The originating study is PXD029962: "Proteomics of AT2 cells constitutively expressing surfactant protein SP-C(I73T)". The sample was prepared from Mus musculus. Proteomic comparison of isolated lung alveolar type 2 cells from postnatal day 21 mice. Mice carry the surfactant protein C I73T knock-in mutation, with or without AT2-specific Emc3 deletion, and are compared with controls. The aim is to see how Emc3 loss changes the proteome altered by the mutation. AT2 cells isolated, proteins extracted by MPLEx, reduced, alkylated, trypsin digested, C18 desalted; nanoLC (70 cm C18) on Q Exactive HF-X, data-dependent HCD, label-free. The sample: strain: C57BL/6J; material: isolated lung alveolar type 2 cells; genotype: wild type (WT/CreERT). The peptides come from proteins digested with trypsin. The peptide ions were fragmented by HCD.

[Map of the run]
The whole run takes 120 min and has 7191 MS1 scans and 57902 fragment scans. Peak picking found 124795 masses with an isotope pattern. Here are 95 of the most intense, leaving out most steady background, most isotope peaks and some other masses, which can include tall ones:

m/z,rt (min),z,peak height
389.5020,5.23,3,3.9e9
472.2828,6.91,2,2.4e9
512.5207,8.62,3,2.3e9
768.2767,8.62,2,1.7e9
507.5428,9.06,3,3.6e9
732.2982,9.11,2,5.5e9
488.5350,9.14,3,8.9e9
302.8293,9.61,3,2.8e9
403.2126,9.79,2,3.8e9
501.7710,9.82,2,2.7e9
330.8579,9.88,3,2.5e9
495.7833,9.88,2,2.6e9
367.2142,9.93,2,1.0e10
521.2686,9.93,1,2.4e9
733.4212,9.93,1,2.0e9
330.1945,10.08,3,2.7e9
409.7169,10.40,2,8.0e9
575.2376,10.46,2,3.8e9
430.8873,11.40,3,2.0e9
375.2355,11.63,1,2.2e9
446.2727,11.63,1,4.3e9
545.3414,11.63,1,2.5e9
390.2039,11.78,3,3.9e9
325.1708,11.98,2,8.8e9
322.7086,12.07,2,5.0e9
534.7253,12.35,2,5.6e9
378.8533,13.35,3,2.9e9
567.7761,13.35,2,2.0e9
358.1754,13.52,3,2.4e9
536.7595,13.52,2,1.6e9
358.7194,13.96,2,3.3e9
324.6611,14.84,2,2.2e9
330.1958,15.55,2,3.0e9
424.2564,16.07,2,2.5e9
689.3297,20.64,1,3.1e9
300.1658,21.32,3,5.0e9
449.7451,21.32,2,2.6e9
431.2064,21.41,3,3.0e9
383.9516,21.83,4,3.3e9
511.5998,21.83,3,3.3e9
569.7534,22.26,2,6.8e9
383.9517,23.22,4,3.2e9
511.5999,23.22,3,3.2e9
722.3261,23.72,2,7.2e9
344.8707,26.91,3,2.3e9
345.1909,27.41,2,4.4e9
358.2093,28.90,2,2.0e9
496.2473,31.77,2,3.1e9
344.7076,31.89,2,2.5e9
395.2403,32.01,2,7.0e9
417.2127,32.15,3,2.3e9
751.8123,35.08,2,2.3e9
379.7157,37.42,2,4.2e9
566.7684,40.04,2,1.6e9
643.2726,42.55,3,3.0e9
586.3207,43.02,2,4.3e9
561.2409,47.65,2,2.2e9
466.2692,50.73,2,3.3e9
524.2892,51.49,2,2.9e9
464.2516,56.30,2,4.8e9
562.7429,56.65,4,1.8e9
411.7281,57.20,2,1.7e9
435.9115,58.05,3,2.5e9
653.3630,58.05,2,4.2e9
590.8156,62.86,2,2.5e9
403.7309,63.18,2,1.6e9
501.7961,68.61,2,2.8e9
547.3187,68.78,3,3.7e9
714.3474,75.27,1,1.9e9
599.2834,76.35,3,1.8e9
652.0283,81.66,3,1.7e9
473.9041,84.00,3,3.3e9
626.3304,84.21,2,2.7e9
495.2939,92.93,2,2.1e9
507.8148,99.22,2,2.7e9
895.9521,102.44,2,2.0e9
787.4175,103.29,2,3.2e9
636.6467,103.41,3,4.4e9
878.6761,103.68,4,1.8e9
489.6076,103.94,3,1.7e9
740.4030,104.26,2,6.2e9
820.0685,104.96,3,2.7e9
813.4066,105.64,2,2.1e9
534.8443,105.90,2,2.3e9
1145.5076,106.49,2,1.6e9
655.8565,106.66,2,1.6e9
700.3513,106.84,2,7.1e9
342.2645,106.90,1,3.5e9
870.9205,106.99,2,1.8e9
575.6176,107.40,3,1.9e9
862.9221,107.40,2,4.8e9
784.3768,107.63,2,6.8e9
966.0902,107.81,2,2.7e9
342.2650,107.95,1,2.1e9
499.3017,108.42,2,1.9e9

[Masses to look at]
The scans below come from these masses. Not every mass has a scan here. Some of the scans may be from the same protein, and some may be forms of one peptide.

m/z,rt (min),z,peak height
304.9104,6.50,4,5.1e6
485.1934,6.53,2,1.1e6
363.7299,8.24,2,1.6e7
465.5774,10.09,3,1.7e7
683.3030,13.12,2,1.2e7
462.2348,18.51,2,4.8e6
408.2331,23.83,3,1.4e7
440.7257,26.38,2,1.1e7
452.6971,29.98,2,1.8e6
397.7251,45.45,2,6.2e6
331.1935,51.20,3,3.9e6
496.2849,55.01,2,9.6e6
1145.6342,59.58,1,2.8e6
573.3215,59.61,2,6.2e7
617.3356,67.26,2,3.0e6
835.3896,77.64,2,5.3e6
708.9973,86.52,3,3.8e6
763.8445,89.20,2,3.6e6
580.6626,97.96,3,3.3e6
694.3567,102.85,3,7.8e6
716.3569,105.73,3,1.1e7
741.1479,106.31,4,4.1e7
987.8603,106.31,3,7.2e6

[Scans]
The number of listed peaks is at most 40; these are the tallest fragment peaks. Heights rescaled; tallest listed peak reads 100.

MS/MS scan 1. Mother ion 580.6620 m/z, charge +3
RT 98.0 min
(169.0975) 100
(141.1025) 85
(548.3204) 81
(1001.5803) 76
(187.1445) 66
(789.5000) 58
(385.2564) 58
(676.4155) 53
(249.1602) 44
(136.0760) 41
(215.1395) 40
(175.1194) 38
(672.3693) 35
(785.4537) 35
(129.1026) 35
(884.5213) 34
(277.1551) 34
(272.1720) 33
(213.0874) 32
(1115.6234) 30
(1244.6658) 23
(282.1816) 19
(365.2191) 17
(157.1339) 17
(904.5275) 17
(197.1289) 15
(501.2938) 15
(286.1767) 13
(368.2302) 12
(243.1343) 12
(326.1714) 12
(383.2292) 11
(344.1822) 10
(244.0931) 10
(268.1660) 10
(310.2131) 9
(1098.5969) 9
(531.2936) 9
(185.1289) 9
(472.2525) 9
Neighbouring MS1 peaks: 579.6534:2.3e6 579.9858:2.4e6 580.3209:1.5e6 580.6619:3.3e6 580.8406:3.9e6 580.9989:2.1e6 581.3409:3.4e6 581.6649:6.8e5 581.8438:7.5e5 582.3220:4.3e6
Hits:
1. PAITLENPDIKYPLR, probability 99%
Source protein: NADH-cytochrome b5 reductase 3 (Cyb5r3, Q9DCN2)
Ion assignments: immonium Y 136.0760, a2 141.1025, int. AI-CO 157.1339, b2 169.0975, y1 175.1194, int. AI 185.1289, int. IT-CO 187.1445, int. IT-H2O 197.1289, int. PD 213.0874, int. IT 215.1395, int. LE 243.1343, int. EN 244.0931, int. AIT-H2O 268.1660, b3 282.1816, int. AIT 286.1767, int. PDI 326.1714, int. TLE 344.1822, b4-H2O 365.2191, y3-NH3 368.2302, b4 383.2292, y3 385.2564, y8^2 501.2938, y4-NH3 531.2936, y4 548.3204, y5 676.4155, y6 789.5000, y7 904.5275, y8 1001.5803, y9-NH3 1098.5969, y9 1115.6234, y10 1244.6658

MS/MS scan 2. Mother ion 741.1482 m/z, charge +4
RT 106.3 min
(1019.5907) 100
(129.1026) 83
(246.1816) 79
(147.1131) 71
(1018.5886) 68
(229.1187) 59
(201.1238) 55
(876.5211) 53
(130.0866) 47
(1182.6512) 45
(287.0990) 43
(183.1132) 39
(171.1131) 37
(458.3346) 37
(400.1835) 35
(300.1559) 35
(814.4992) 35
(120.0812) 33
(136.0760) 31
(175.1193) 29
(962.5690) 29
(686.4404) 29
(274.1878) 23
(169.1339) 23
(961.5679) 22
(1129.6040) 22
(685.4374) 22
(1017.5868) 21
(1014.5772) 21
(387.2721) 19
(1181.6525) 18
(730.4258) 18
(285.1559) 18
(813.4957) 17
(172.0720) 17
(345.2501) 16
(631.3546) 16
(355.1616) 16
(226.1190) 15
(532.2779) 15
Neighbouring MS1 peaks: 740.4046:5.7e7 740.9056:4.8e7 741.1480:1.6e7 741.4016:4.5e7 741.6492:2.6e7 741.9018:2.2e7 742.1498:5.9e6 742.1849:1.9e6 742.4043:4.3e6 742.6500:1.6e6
Hits:
1. IDGNLVIRPYTPVSSDDDKGFVDLVVK, probability 90%
Source protein: NADH-cytochrome b5 reductase 3 (Cyb5r3, Q9DCN2)
Ion assignments: immonium F 120.0812, y1-H2O 129.1026, y1-NH3 130.0866, immonium Y 136.0760, y1 147.1131, a2 201.1238, b2 229.1187, y2 246.1816, int. GNL 285.1559, int. DGN 287.0990, y3 345.2501, b4 400.1835, y4 458.3346, y8 876.5211
Further peaks fit a co-eluting peptide: LGEYGFQNAILVR/2 at m/z 740.40, with b2 171.1131, y1 175.1193, y2 274.1878, b3 300.1559, y3 387.2721, y6 685.4374, y7 813.4957, y9 1017.5868

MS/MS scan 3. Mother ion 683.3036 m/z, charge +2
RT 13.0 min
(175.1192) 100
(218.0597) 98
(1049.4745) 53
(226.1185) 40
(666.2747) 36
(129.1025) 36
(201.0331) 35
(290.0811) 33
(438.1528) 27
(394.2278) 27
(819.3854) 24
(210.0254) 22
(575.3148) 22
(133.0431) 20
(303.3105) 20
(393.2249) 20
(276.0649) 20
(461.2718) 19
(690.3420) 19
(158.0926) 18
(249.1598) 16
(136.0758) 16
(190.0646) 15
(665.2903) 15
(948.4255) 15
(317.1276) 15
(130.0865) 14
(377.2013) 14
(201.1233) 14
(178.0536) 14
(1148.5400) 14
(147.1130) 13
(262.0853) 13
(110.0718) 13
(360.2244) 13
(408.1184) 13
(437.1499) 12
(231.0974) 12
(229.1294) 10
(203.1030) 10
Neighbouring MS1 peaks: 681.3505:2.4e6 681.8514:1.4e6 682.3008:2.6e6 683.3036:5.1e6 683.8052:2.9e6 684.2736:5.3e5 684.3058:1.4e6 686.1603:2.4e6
Hits:
1. GC(cam)VTEEDNTNVK, probability 99%
Source protein: Ral GTPase-activating protein subunit alpha-2 (Ralgapa2, A3KGS3)
Ion assignments: y1-H2O 129.1025, y1-NH3 130.0865, immonium C(cam) 133.0431, y1 147.1130, a2 190.0646, b2 218.0597, b3 317.1276, y3 360.2244, y4 461.2718, y5 575.3148, y6 690.3420, y7 819.3854, y8 948.4255, y9 1049.4745, y10 1148.5400

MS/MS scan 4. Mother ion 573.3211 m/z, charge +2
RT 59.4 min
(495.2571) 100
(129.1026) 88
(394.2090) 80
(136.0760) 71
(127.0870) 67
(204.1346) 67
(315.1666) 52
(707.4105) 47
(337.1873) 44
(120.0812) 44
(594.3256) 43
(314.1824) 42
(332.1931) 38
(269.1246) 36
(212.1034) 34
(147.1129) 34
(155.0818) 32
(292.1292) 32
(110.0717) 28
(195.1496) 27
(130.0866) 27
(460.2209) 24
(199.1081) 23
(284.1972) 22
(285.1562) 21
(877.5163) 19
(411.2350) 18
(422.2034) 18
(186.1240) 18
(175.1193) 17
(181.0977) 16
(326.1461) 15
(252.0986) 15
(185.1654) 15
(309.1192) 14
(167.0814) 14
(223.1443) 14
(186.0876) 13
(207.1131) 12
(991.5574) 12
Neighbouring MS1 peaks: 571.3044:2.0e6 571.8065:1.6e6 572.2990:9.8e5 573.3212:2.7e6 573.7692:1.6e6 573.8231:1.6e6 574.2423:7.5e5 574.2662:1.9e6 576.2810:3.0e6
Hits:
1. GPNGLLVYQGK, probability 99%
Source protein: NADH-cytochrome b5 reductase 3 (Cyb5r3, Q9DCN2)
Ion assignments: a2 127.0870, y1-H2O 129.1026, y1-NH3 130.0866, immonium Y 136.0760, y1 147.1129, b2 155.0818, int. QG 186.0876, y2-H2O 186.1240, y2 204.1346, int. PN 212.1034, b3-NH3 252.0986, b3 269.1246, int. GLL 284.1972, int. NGL 285.1562, int. YQ 292.1292, b4-NH3 309.1192, y3-H2O 314.1824, y3-NH3 315.1666, b4 326.1461, y3 332.1931, b5-NH3 422.2034, y4 495.2571, y5 594.3256, y6 707.4105, y8 877.5163, y9 991.5574

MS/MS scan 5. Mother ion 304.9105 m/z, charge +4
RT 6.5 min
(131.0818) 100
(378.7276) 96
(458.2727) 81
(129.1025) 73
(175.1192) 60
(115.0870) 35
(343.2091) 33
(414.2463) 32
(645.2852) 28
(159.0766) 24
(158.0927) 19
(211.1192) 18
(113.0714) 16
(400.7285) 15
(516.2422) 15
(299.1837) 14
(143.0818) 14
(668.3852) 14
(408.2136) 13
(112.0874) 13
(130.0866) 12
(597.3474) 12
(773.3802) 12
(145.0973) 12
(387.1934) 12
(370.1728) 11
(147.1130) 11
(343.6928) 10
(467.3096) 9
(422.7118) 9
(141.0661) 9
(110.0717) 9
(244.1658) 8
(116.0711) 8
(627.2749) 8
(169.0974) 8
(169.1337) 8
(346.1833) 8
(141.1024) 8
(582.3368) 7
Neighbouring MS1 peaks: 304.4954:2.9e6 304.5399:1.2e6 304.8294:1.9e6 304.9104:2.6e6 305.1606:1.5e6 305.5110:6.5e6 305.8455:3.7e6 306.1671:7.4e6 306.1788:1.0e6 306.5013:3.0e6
Hits:
1. VPSSSSVDSVPR, probability 60%
2. other, probability 40%
Source protein: Enhancer of polycomb homolog 1 (Epc1, Q8C9X6), if the peptide is right
Ion assignments: immonium R-NH3 112.0874, y1-NH3 158.0927, a2 169.1337, y1 175.1192, y4 458.2727

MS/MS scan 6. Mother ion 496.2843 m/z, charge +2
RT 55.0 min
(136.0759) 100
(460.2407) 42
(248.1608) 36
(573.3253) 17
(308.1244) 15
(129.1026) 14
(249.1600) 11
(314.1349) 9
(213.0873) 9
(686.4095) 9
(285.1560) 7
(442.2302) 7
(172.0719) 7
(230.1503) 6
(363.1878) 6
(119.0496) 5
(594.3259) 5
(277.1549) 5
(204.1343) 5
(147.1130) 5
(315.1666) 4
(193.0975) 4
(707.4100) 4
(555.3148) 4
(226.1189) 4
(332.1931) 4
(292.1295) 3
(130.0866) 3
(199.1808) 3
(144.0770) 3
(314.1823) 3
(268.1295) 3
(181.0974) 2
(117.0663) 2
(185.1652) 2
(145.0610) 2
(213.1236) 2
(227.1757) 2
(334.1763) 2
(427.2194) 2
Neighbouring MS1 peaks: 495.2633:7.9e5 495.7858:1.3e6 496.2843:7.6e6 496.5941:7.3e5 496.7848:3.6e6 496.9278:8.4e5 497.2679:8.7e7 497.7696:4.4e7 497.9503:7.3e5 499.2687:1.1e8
Against scan 4, this peptide measures about 154.07 Da lighter. Shared peaks include that scan's y1, y2, y3, y5 and y6. Shifted by that mass: scan 4's b4 to 172.0719 (b2 here).
Hits:
1. NGLLVYQGK, probability 99%
Source protein: NADH-cytochrome b5 reductase 3 (Cyb5r3, Q9DCN2)
Ion assignments: y1-H2O 129.1026, y1-NH3 130.0866, immonium Y 136.0759, a2 144.0770, y1 147.1130, b2 172.0719, y2 204.1343, b3-NH3 268.1295, b3 285.1560, y3-H2O 314.1823, y3-NH3 315.1666, y3 332.1931, y5 594.3259, y6 707.4100

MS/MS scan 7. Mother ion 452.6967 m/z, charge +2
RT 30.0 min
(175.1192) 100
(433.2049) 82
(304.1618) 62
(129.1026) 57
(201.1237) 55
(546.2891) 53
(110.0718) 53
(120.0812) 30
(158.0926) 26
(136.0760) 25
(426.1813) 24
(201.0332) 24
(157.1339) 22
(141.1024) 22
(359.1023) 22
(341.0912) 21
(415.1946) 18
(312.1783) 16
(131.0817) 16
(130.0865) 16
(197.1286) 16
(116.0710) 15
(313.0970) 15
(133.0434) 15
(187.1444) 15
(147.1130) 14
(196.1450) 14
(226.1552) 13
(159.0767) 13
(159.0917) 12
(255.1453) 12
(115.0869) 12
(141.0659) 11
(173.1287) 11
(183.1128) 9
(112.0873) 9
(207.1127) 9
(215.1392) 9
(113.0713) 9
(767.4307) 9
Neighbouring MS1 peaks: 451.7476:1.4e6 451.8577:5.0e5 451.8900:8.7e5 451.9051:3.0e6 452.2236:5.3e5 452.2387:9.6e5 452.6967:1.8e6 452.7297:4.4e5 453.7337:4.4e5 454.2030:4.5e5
Hits:
1. C(pyrocam)GGTLEER, probability 70%
2. other, probability 30%
Source protein: Splicing factor 3A subunit 3 (Sf3a3, Q9D554), if the peptide is right
Ion assignments: immonium R-NH3 112.0873, int. GT-CO 131.0817, int. GT-H2O 141.0659, y1-NH3 158.0926, int. GT 159.0767, y1 175.1192, int. TL-CO 187.1444, int. TL-H2O 197.1286, b2 201.0332, int. TL 215.1392, y2 304.1618, b4-H2O 341.0912, b4 359.1023, y3-H2O 415.1946, y3 433.2049, y4 546.2891

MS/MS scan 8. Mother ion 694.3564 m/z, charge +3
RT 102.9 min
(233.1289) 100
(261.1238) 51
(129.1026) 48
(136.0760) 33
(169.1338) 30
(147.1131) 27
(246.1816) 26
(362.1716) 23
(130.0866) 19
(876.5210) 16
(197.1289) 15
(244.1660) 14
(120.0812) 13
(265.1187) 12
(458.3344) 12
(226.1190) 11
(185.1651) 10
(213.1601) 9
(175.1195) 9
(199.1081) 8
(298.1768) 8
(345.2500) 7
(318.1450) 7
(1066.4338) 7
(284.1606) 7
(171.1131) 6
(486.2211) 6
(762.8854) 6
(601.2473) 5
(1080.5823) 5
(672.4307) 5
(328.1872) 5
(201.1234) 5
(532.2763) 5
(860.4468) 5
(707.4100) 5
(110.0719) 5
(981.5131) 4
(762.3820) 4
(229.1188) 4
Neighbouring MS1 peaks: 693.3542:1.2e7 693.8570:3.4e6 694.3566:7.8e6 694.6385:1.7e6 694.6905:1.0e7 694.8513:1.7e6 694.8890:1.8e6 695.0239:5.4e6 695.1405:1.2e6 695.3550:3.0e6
Against scan 2, this peptide measures about 880.52 Da lighter. The peaks in common include that scan's y1, y2, y3, y4 and y8.
Hits:
1. PYTPVSSDDDKGFVDLVVK, probability 99%
Source protein: NADH-cytochrome b5 reductase 3 (Cyb5r3, Q9DCN2)
Ion assignments: immonium F 120.0812, y1-H2O 129.1026, y1-NH3 130.0866, immonium Y 136.0760, y1 147.1131, int. PV-CO 169.1338, int. TP-CO 171.1131, int. LV-CO 185.1651, int. PV 197.1289, int. TP 199.1081, int. DL-CO 201.1234, int. LV 213.1601, int. DL 229.1188, a2 233.1289, y2 246.1816, b2 261.1238, int. YT 265.1187, int. PVS 284.1606, int. TPV 298.1768, int. VDL 328.1872, y3 345.2500, b3 362.1716, y4 458.3344, int. PVSSD 486.2211, int. PVSSDD 601.2473, y6 672.4307, y14^2 762.3820, y14^2+i 762.8854, y16^2 860.4468, y8 876.5210

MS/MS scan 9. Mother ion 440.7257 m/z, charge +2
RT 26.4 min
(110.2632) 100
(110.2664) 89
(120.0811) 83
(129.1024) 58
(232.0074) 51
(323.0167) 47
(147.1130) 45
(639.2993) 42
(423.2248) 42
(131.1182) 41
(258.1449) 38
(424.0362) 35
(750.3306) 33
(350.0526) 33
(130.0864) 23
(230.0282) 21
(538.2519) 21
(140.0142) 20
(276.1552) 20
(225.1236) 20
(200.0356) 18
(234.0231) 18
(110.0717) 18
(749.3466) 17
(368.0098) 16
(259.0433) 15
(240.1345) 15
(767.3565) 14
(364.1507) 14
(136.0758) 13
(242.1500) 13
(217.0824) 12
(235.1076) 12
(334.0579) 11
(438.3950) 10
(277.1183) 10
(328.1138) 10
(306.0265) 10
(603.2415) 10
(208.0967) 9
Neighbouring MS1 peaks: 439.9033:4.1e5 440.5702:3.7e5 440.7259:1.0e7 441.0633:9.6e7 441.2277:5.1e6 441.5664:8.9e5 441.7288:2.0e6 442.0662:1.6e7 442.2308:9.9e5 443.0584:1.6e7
Hits:
1. IQTDFEK, probability 99%
Source protein: Splicing factor 3A subunit 3 (Sf3a3, Q9D554)
Ion assignments: immonium F 120.0811, y1-H2O 129.1024, y1-NH3 130.0864, y1 147.1130, b2-NH3 225.1236, b2 242.1500, y2-H2O 258.1449, y2 276.1552, int. TDF 364.1507, y3 423.2248, y4 538.2519, y5 639.2993, y6-H2O 749.3466, y6-NH3 750.3306, y6 767.3565

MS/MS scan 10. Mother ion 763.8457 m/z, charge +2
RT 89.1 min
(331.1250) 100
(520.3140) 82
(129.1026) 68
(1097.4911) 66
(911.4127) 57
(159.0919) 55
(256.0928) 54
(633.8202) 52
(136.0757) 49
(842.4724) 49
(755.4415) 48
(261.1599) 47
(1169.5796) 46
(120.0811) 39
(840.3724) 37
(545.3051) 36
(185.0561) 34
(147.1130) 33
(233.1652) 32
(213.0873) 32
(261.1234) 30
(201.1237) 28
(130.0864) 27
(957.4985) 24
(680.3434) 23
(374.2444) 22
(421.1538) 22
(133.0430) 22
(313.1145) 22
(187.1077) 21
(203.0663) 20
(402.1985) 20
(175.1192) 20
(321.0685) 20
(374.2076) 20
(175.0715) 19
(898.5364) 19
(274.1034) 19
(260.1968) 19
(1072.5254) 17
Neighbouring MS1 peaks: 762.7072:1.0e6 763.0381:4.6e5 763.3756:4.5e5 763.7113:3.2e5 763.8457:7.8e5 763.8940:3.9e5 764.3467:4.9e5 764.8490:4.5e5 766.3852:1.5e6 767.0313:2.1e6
Hits:
1. DSAGVWAC(cam)C(cam)PYLK, probability 99%
Source protein: Progranulin (Grn, P28798)
Ion assignments: y1-H2O 129.1026, y1-NH3 130.0864, immonium C(cam) 133.0430, immonium Y 136.0757, y1 147.1130, immonium W 159.0919, a2 175.0715, b2-H2O 185.0561, b2 203.0663, b3-H2O 256.0928, y2 260.1968, int. PY 261.1234, b3 274.1034, b4-H2O 313.1145, int. C(cam)C(cam) 321.0685, b4 331.1250, int. PYL 374.2076, int. C(cam)PY 421.1538, y4 520.3140, y5 680.3434, y6 840.3724, y7 911.4127, y8 1097.4911
Further peaks fit a co-eluting peptide: LFPPDDSPLPVSSR/2 at m/z 763.90, with y1 175.1192, b2 261.1599, y5 545.3051, y7 755.4415, y8 842.4724, y9 957.4985, y10 1072.5254, y11 1169.5796

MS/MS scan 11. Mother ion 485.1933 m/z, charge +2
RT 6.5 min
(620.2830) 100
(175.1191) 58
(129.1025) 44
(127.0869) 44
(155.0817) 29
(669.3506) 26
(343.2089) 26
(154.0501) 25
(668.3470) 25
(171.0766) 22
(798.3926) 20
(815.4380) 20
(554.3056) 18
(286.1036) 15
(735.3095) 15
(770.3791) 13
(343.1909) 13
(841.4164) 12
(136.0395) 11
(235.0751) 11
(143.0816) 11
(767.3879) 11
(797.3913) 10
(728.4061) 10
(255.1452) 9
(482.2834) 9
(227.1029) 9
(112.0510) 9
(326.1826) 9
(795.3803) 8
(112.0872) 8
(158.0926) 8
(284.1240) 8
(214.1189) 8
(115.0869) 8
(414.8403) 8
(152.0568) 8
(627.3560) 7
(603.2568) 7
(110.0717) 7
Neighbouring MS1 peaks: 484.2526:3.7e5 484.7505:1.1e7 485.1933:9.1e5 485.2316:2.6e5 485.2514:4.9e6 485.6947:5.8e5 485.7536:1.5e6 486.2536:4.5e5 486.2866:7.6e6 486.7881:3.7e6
Hits:
1. SM(ox)DPSC(cam)TR, probability 90%
Source protein: Myeloid-associated differentiation marker (Myadm, O35682)
Ion assignments: immonium R-NH3 112.0872, y1-NH3 158.0926, b2-CH4SO 171.0766, y1 175.1191, b2 235.0751, b3-CH4SO 286.1036, y5-NH3 603.2568, y5 620.2830, y6 735.3095

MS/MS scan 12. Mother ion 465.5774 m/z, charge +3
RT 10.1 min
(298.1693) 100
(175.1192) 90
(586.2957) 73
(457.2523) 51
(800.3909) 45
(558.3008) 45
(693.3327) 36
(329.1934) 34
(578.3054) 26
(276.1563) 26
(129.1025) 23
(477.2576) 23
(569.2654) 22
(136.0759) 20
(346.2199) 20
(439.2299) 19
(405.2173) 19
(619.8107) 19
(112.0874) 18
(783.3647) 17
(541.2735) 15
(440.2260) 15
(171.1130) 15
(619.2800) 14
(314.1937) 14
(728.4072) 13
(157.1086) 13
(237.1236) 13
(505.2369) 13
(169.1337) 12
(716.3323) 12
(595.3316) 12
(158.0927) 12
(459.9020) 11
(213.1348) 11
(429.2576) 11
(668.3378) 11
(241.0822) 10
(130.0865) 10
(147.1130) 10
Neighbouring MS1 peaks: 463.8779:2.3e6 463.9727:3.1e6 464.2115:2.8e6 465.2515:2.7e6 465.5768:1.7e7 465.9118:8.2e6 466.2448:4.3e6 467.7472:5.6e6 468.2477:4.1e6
Hits:
1. RTAQEVDTYRR, probability 99%
Source protein: Probable ATP-dependent RNA helicase DDX5 (Ddx5, Q61656)
Ion assignments: immonium R-NH3 112.0874, immonium Y 136.0759, y1-H2O 157.1086, y1-NH3 158.0927, y1 175.1192, y4^2 298.1693, y2-NH3 314.1937, b3 329.1934, y6^2 405.2173, a4 429.2576, b4-NH3 440.2260, b4 457.2523, prec-NH3^3 459.9020, y3-NH3 477.2576, a5 558.3008, b5-NH3 569.2654, y4-NH3 578.3054, b5 586.2957, y4 595.3316, y10^2 619.8107, b6-NH3 668.3378, y5-NH3 693.3327, b7-NH3 783.3647, b7 800.3909

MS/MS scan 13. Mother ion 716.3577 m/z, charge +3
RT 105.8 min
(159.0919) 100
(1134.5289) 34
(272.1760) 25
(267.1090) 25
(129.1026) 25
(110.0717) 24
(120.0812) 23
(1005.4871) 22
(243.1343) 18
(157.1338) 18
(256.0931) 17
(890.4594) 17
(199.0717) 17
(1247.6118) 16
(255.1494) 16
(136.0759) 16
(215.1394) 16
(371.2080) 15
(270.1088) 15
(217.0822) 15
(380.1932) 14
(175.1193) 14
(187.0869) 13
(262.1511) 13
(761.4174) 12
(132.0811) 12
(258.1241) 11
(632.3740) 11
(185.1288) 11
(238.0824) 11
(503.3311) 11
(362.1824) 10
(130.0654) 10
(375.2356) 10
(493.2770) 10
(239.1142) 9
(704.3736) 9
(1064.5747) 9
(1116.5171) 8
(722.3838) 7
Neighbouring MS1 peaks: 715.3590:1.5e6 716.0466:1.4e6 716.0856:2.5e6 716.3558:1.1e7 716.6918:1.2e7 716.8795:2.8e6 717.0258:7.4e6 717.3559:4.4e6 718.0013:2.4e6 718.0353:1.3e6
Hits:
1. LAWLEASEIEDEEEKISR, probability 99%
Source protein: Arf-GAP with Rho-GAP domain, ANK repeat and PH domain-containing protein 1 (Arap1, Q4LDD4)
Ion assignments: a2 157.1338, immonium W 159.0919, y1 175.1193, b2 185.1288, int. SE-H2O 199.0717, int. LE-CO 215.1394, int. SE 217.0822, int. LE 243.1343, int. AW 258.1241, y2 262.1511, b3 371.2080, y3 375.2356, y4 503.3311, y5 632.3740, y6 761.4174, y7 890.4594, y8 1005.4871, y9-H2O 1116.5171, y9 1134.5289, y10 1247.6118

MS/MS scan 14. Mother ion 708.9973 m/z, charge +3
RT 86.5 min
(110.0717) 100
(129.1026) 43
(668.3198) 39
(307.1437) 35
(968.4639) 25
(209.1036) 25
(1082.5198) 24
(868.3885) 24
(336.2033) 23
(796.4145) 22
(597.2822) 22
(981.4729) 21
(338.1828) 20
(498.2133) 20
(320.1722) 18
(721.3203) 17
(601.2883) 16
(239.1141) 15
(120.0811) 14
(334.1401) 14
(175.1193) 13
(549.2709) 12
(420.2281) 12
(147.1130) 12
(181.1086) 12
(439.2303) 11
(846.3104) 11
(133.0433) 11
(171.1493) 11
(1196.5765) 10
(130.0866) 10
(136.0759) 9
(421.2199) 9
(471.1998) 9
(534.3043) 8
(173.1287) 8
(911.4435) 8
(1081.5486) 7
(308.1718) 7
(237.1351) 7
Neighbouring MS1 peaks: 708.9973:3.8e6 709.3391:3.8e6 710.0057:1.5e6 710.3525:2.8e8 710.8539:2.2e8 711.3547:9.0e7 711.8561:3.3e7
Hits:
1. VVHAFDMEDLGDKAVYC(cam)R, probability 90%
Source protein: CDGSH iron-sulfur domain-containing protein 1 (Cisd1, Q91WS0)
Ion assignments: immonium H 110.0717, immonium F 120.0811, immonium C(cam) 133.0433, immonium Y 136.0759, a2 171.1493, y1 175.1193, int. HA-CO 181.1086, int. HA 209.1036, int. VH 237.1351, int. VHA 308.1718, int. AFD 334.1401, b3 336.2033, int. HAFD 471.1998, y3 498.2133, y4 597.2822, y5 668.3198, y6 796.4145, y7 911.4435, y8 968.4639, y9 1081.5486, y10 1196.5765

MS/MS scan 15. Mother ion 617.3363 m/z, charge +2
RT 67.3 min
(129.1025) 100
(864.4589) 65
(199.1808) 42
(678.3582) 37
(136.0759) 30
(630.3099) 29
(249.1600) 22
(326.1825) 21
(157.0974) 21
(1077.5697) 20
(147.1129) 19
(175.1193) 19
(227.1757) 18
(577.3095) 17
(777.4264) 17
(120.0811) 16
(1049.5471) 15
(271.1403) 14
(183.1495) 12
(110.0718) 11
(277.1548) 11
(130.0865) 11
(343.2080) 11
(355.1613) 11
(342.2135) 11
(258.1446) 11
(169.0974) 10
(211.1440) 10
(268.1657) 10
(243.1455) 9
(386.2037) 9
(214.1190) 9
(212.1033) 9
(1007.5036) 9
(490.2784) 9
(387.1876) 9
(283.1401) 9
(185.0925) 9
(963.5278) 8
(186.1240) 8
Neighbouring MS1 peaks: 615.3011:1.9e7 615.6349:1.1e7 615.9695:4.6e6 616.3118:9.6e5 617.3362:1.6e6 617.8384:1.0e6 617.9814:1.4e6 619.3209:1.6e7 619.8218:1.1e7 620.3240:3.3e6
Hits:
1. GVGGVSVTSFPAR, probability 99%
Source protein: NIF3-like protein 1 (Nif3l1, Q9EQ80)
Ion assignments: immonium F 120.0811, a2 129.1025, b2 157.0974, int. PA 169.0974, y1 175.1193, a3 186.1240, b3 214.1190, a4 243.1455, b4 271.1403, y3-NH3 326.1825, y3 343.2080, y4 490.2784, y5 577.3095, y6 678.3582, y7 777.4264, y8 864.4589, y9 963.5278, y11 1077.5697

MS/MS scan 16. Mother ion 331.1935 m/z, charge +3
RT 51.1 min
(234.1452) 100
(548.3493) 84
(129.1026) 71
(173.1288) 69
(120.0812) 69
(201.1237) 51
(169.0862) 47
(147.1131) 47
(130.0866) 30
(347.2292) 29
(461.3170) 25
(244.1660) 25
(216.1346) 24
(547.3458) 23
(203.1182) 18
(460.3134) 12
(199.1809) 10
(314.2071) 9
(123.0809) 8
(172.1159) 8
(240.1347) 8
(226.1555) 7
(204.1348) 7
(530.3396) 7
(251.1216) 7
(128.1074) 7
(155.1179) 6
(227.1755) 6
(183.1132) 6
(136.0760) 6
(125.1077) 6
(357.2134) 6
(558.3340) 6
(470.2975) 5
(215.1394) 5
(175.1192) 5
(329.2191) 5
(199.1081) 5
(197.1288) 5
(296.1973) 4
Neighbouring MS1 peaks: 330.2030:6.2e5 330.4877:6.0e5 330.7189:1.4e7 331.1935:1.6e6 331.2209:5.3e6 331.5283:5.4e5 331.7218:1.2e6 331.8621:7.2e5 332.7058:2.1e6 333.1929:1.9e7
Hits: none found

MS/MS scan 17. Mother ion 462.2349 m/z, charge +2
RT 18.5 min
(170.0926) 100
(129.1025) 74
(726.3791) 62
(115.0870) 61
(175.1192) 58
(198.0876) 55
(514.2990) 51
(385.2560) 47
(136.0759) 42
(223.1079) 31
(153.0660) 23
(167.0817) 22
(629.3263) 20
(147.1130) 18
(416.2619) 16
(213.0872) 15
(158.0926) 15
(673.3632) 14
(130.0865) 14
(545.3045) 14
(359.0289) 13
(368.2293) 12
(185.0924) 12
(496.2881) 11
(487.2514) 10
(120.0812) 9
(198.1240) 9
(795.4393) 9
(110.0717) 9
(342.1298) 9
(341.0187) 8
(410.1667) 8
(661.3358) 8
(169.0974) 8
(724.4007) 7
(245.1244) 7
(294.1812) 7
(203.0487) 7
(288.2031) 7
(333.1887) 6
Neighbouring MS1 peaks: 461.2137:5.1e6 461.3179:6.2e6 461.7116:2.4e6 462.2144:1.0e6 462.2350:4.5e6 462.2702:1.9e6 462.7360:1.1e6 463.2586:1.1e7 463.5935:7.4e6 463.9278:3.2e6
Hits:
1. QS(-h2o)PDEPLR, probability 90%
Source protein: TAR DNA-binding protein 43 (Tardbp, Q921F2)
Ion assignments: y1-NH3 158.0926, int. S(-h2o)P 167.0817, a2 170.0926, y1 175.1192, int. PD-CO 185.0924, b2 198.0876, int. PD 213.0872, y2 288.2031, int. PDE 342.1298, y3-NH3 368.2293, y3 385.2560, b4 410.1667, y4-H2O 496.2881, y4 514.2990, y5 629.3263, y6 726.3791

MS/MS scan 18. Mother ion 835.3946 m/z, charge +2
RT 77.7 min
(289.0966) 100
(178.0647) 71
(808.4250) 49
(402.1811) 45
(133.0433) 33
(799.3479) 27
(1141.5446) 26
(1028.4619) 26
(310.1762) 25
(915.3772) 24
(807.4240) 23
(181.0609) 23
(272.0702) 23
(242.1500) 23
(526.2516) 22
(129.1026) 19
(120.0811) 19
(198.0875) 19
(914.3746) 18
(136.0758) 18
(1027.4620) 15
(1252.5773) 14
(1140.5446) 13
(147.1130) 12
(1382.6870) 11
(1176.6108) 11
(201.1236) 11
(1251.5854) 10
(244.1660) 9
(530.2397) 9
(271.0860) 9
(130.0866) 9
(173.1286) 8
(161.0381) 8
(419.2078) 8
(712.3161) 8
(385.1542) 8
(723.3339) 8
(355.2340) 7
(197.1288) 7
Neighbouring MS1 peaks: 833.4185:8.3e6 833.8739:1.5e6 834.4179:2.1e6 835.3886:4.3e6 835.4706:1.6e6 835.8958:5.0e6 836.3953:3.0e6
Hits:
1. C(cam)QLQLLDSGESEYK, probability 99%
Source protein: Protein mono-ADP-ribosyltransferase PARP3 (Parp3, Q3ULW8)
Ion assignments: y1-H2O 129.1026, y1-NH3 130.0866, a1 133.0433, immonium Y 136.0758, y1 147.1130, int. QL 242.1500, b2-H2O 271.0860, b2-NH3 272.0702, b2 289.0966, y2 310.1762, int. LQL 355.2340, b3-NH3 385.1542, b3 402.1811, y4 526.2516, b4 530.2397, y6 712.3161, y7 799.3479, y8 914.3746, y9 1027.4620, y10 1140.5446, y11-NH3 1251.5854

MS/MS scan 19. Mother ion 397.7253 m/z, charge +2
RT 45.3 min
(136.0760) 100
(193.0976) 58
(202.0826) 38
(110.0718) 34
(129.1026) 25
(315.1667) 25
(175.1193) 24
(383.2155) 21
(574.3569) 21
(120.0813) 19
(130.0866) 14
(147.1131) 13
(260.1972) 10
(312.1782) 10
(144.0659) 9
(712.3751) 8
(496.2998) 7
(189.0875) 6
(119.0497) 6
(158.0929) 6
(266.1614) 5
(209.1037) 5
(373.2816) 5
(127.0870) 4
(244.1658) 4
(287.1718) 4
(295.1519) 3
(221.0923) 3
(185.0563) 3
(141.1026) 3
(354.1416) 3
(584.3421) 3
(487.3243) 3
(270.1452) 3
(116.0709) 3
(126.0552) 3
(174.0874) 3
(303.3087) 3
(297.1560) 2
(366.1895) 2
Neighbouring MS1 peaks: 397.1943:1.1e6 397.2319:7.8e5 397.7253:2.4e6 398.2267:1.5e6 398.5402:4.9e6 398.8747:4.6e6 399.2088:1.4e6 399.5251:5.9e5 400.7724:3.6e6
Hits:
1. GYSNLLK, probability 80%
2. other, probability 20%
Source protein: Probable ATP-dependent RNA helicase DDX5 (Ddx5, Q61656), if the peptide is right
Ion assignments: y1-H2O 129.1026, y1-NH3 130.0866, immonium Y 136.0760, y1 147.1131, int. SN-CO 174.0874, a2 193.0976, int. SN 202.0826, b2 221.0923, y4^2 244.1658, y2 260.1972, int. SNL-H2O 297.1560, int. SNL 315.1667, y3 373.2816, y4 487.3243, y5 574.3569
Further peaks fit a co-eluting peptide: DTHKSEIAHR/3 at m/z 398.54, with y1 175.1193, y2 312.1782, b3 354.1416, y3 383.2155, y4 496.2998, y6 712.3751

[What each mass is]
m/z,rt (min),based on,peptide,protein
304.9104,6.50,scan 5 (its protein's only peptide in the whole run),VPSSSSVDSVPR (uncertain),"Epc1, if the peptide is right (rests on one peptide)"
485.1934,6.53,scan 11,SM(ox)DPSC(cam)TR,Myadm
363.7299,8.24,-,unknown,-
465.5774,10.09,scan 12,RTAQEVDTYRR,Ddx5
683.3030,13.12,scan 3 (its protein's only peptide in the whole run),GC(cam)VTEEDNTNVK,Ralgapa2 (rests on one peptide)
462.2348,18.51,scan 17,QS(-h2o)PDEPLR,Tardbp
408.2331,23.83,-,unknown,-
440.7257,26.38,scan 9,IQTDFEK,Sf3a3
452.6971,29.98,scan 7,C(pyrocam)GGTLEER (uncertain),"Sf3a3, if the peptide is right"
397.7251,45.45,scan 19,GYSNLLK (uncertain),"Ddx5, if the peptide is right"
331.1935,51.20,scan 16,unknown,-
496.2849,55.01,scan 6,NGLLVYQGK,Cyb5r3
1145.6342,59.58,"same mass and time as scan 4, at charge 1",GPNGLLVYQGK,Cyb5r3
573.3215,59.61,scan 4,GPNGLLVYQGK,Cyb5r3
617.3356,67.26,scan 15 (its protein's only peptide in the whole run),GVGGVSVTSFPAR,Nif3l1 (rests on one peptide)
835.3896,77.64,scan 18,C(cam)QLQLLDSGESEYK,Parp3
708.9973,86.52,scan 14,VVHAFDMEDLGDKAVYC(cam)R,Cisd1
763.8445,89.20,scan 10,DSAGVWAC(cam)C(cam)PYLK,Grn
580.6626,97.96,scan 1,PAITLENPDIKYPLR,Cyb5r3
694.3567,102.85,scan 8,PYTPVSSDDDKGFVDLVVK,Cyb5r3
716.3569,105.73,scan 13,LAWLEASEIEDEEEKISR,Arap1
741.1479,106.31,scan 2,IDGNLVIRPYTPVSSDDDKGFVDLVVK,Cyb5r3
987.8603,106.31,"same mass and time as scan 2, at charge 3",IDGNLVIRPYTPVSSDDDKGFVDLVVK,Cyb5r3

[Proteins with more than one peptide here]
- Scans 1, 2, 4, 6 and 8: 5 peptides of NADH-cytochrome b5 reductase 3 (Cyb5r3, Q9DCN2). These scans cover residues 32-46, 85-111 and 144-154 of its 301 residues.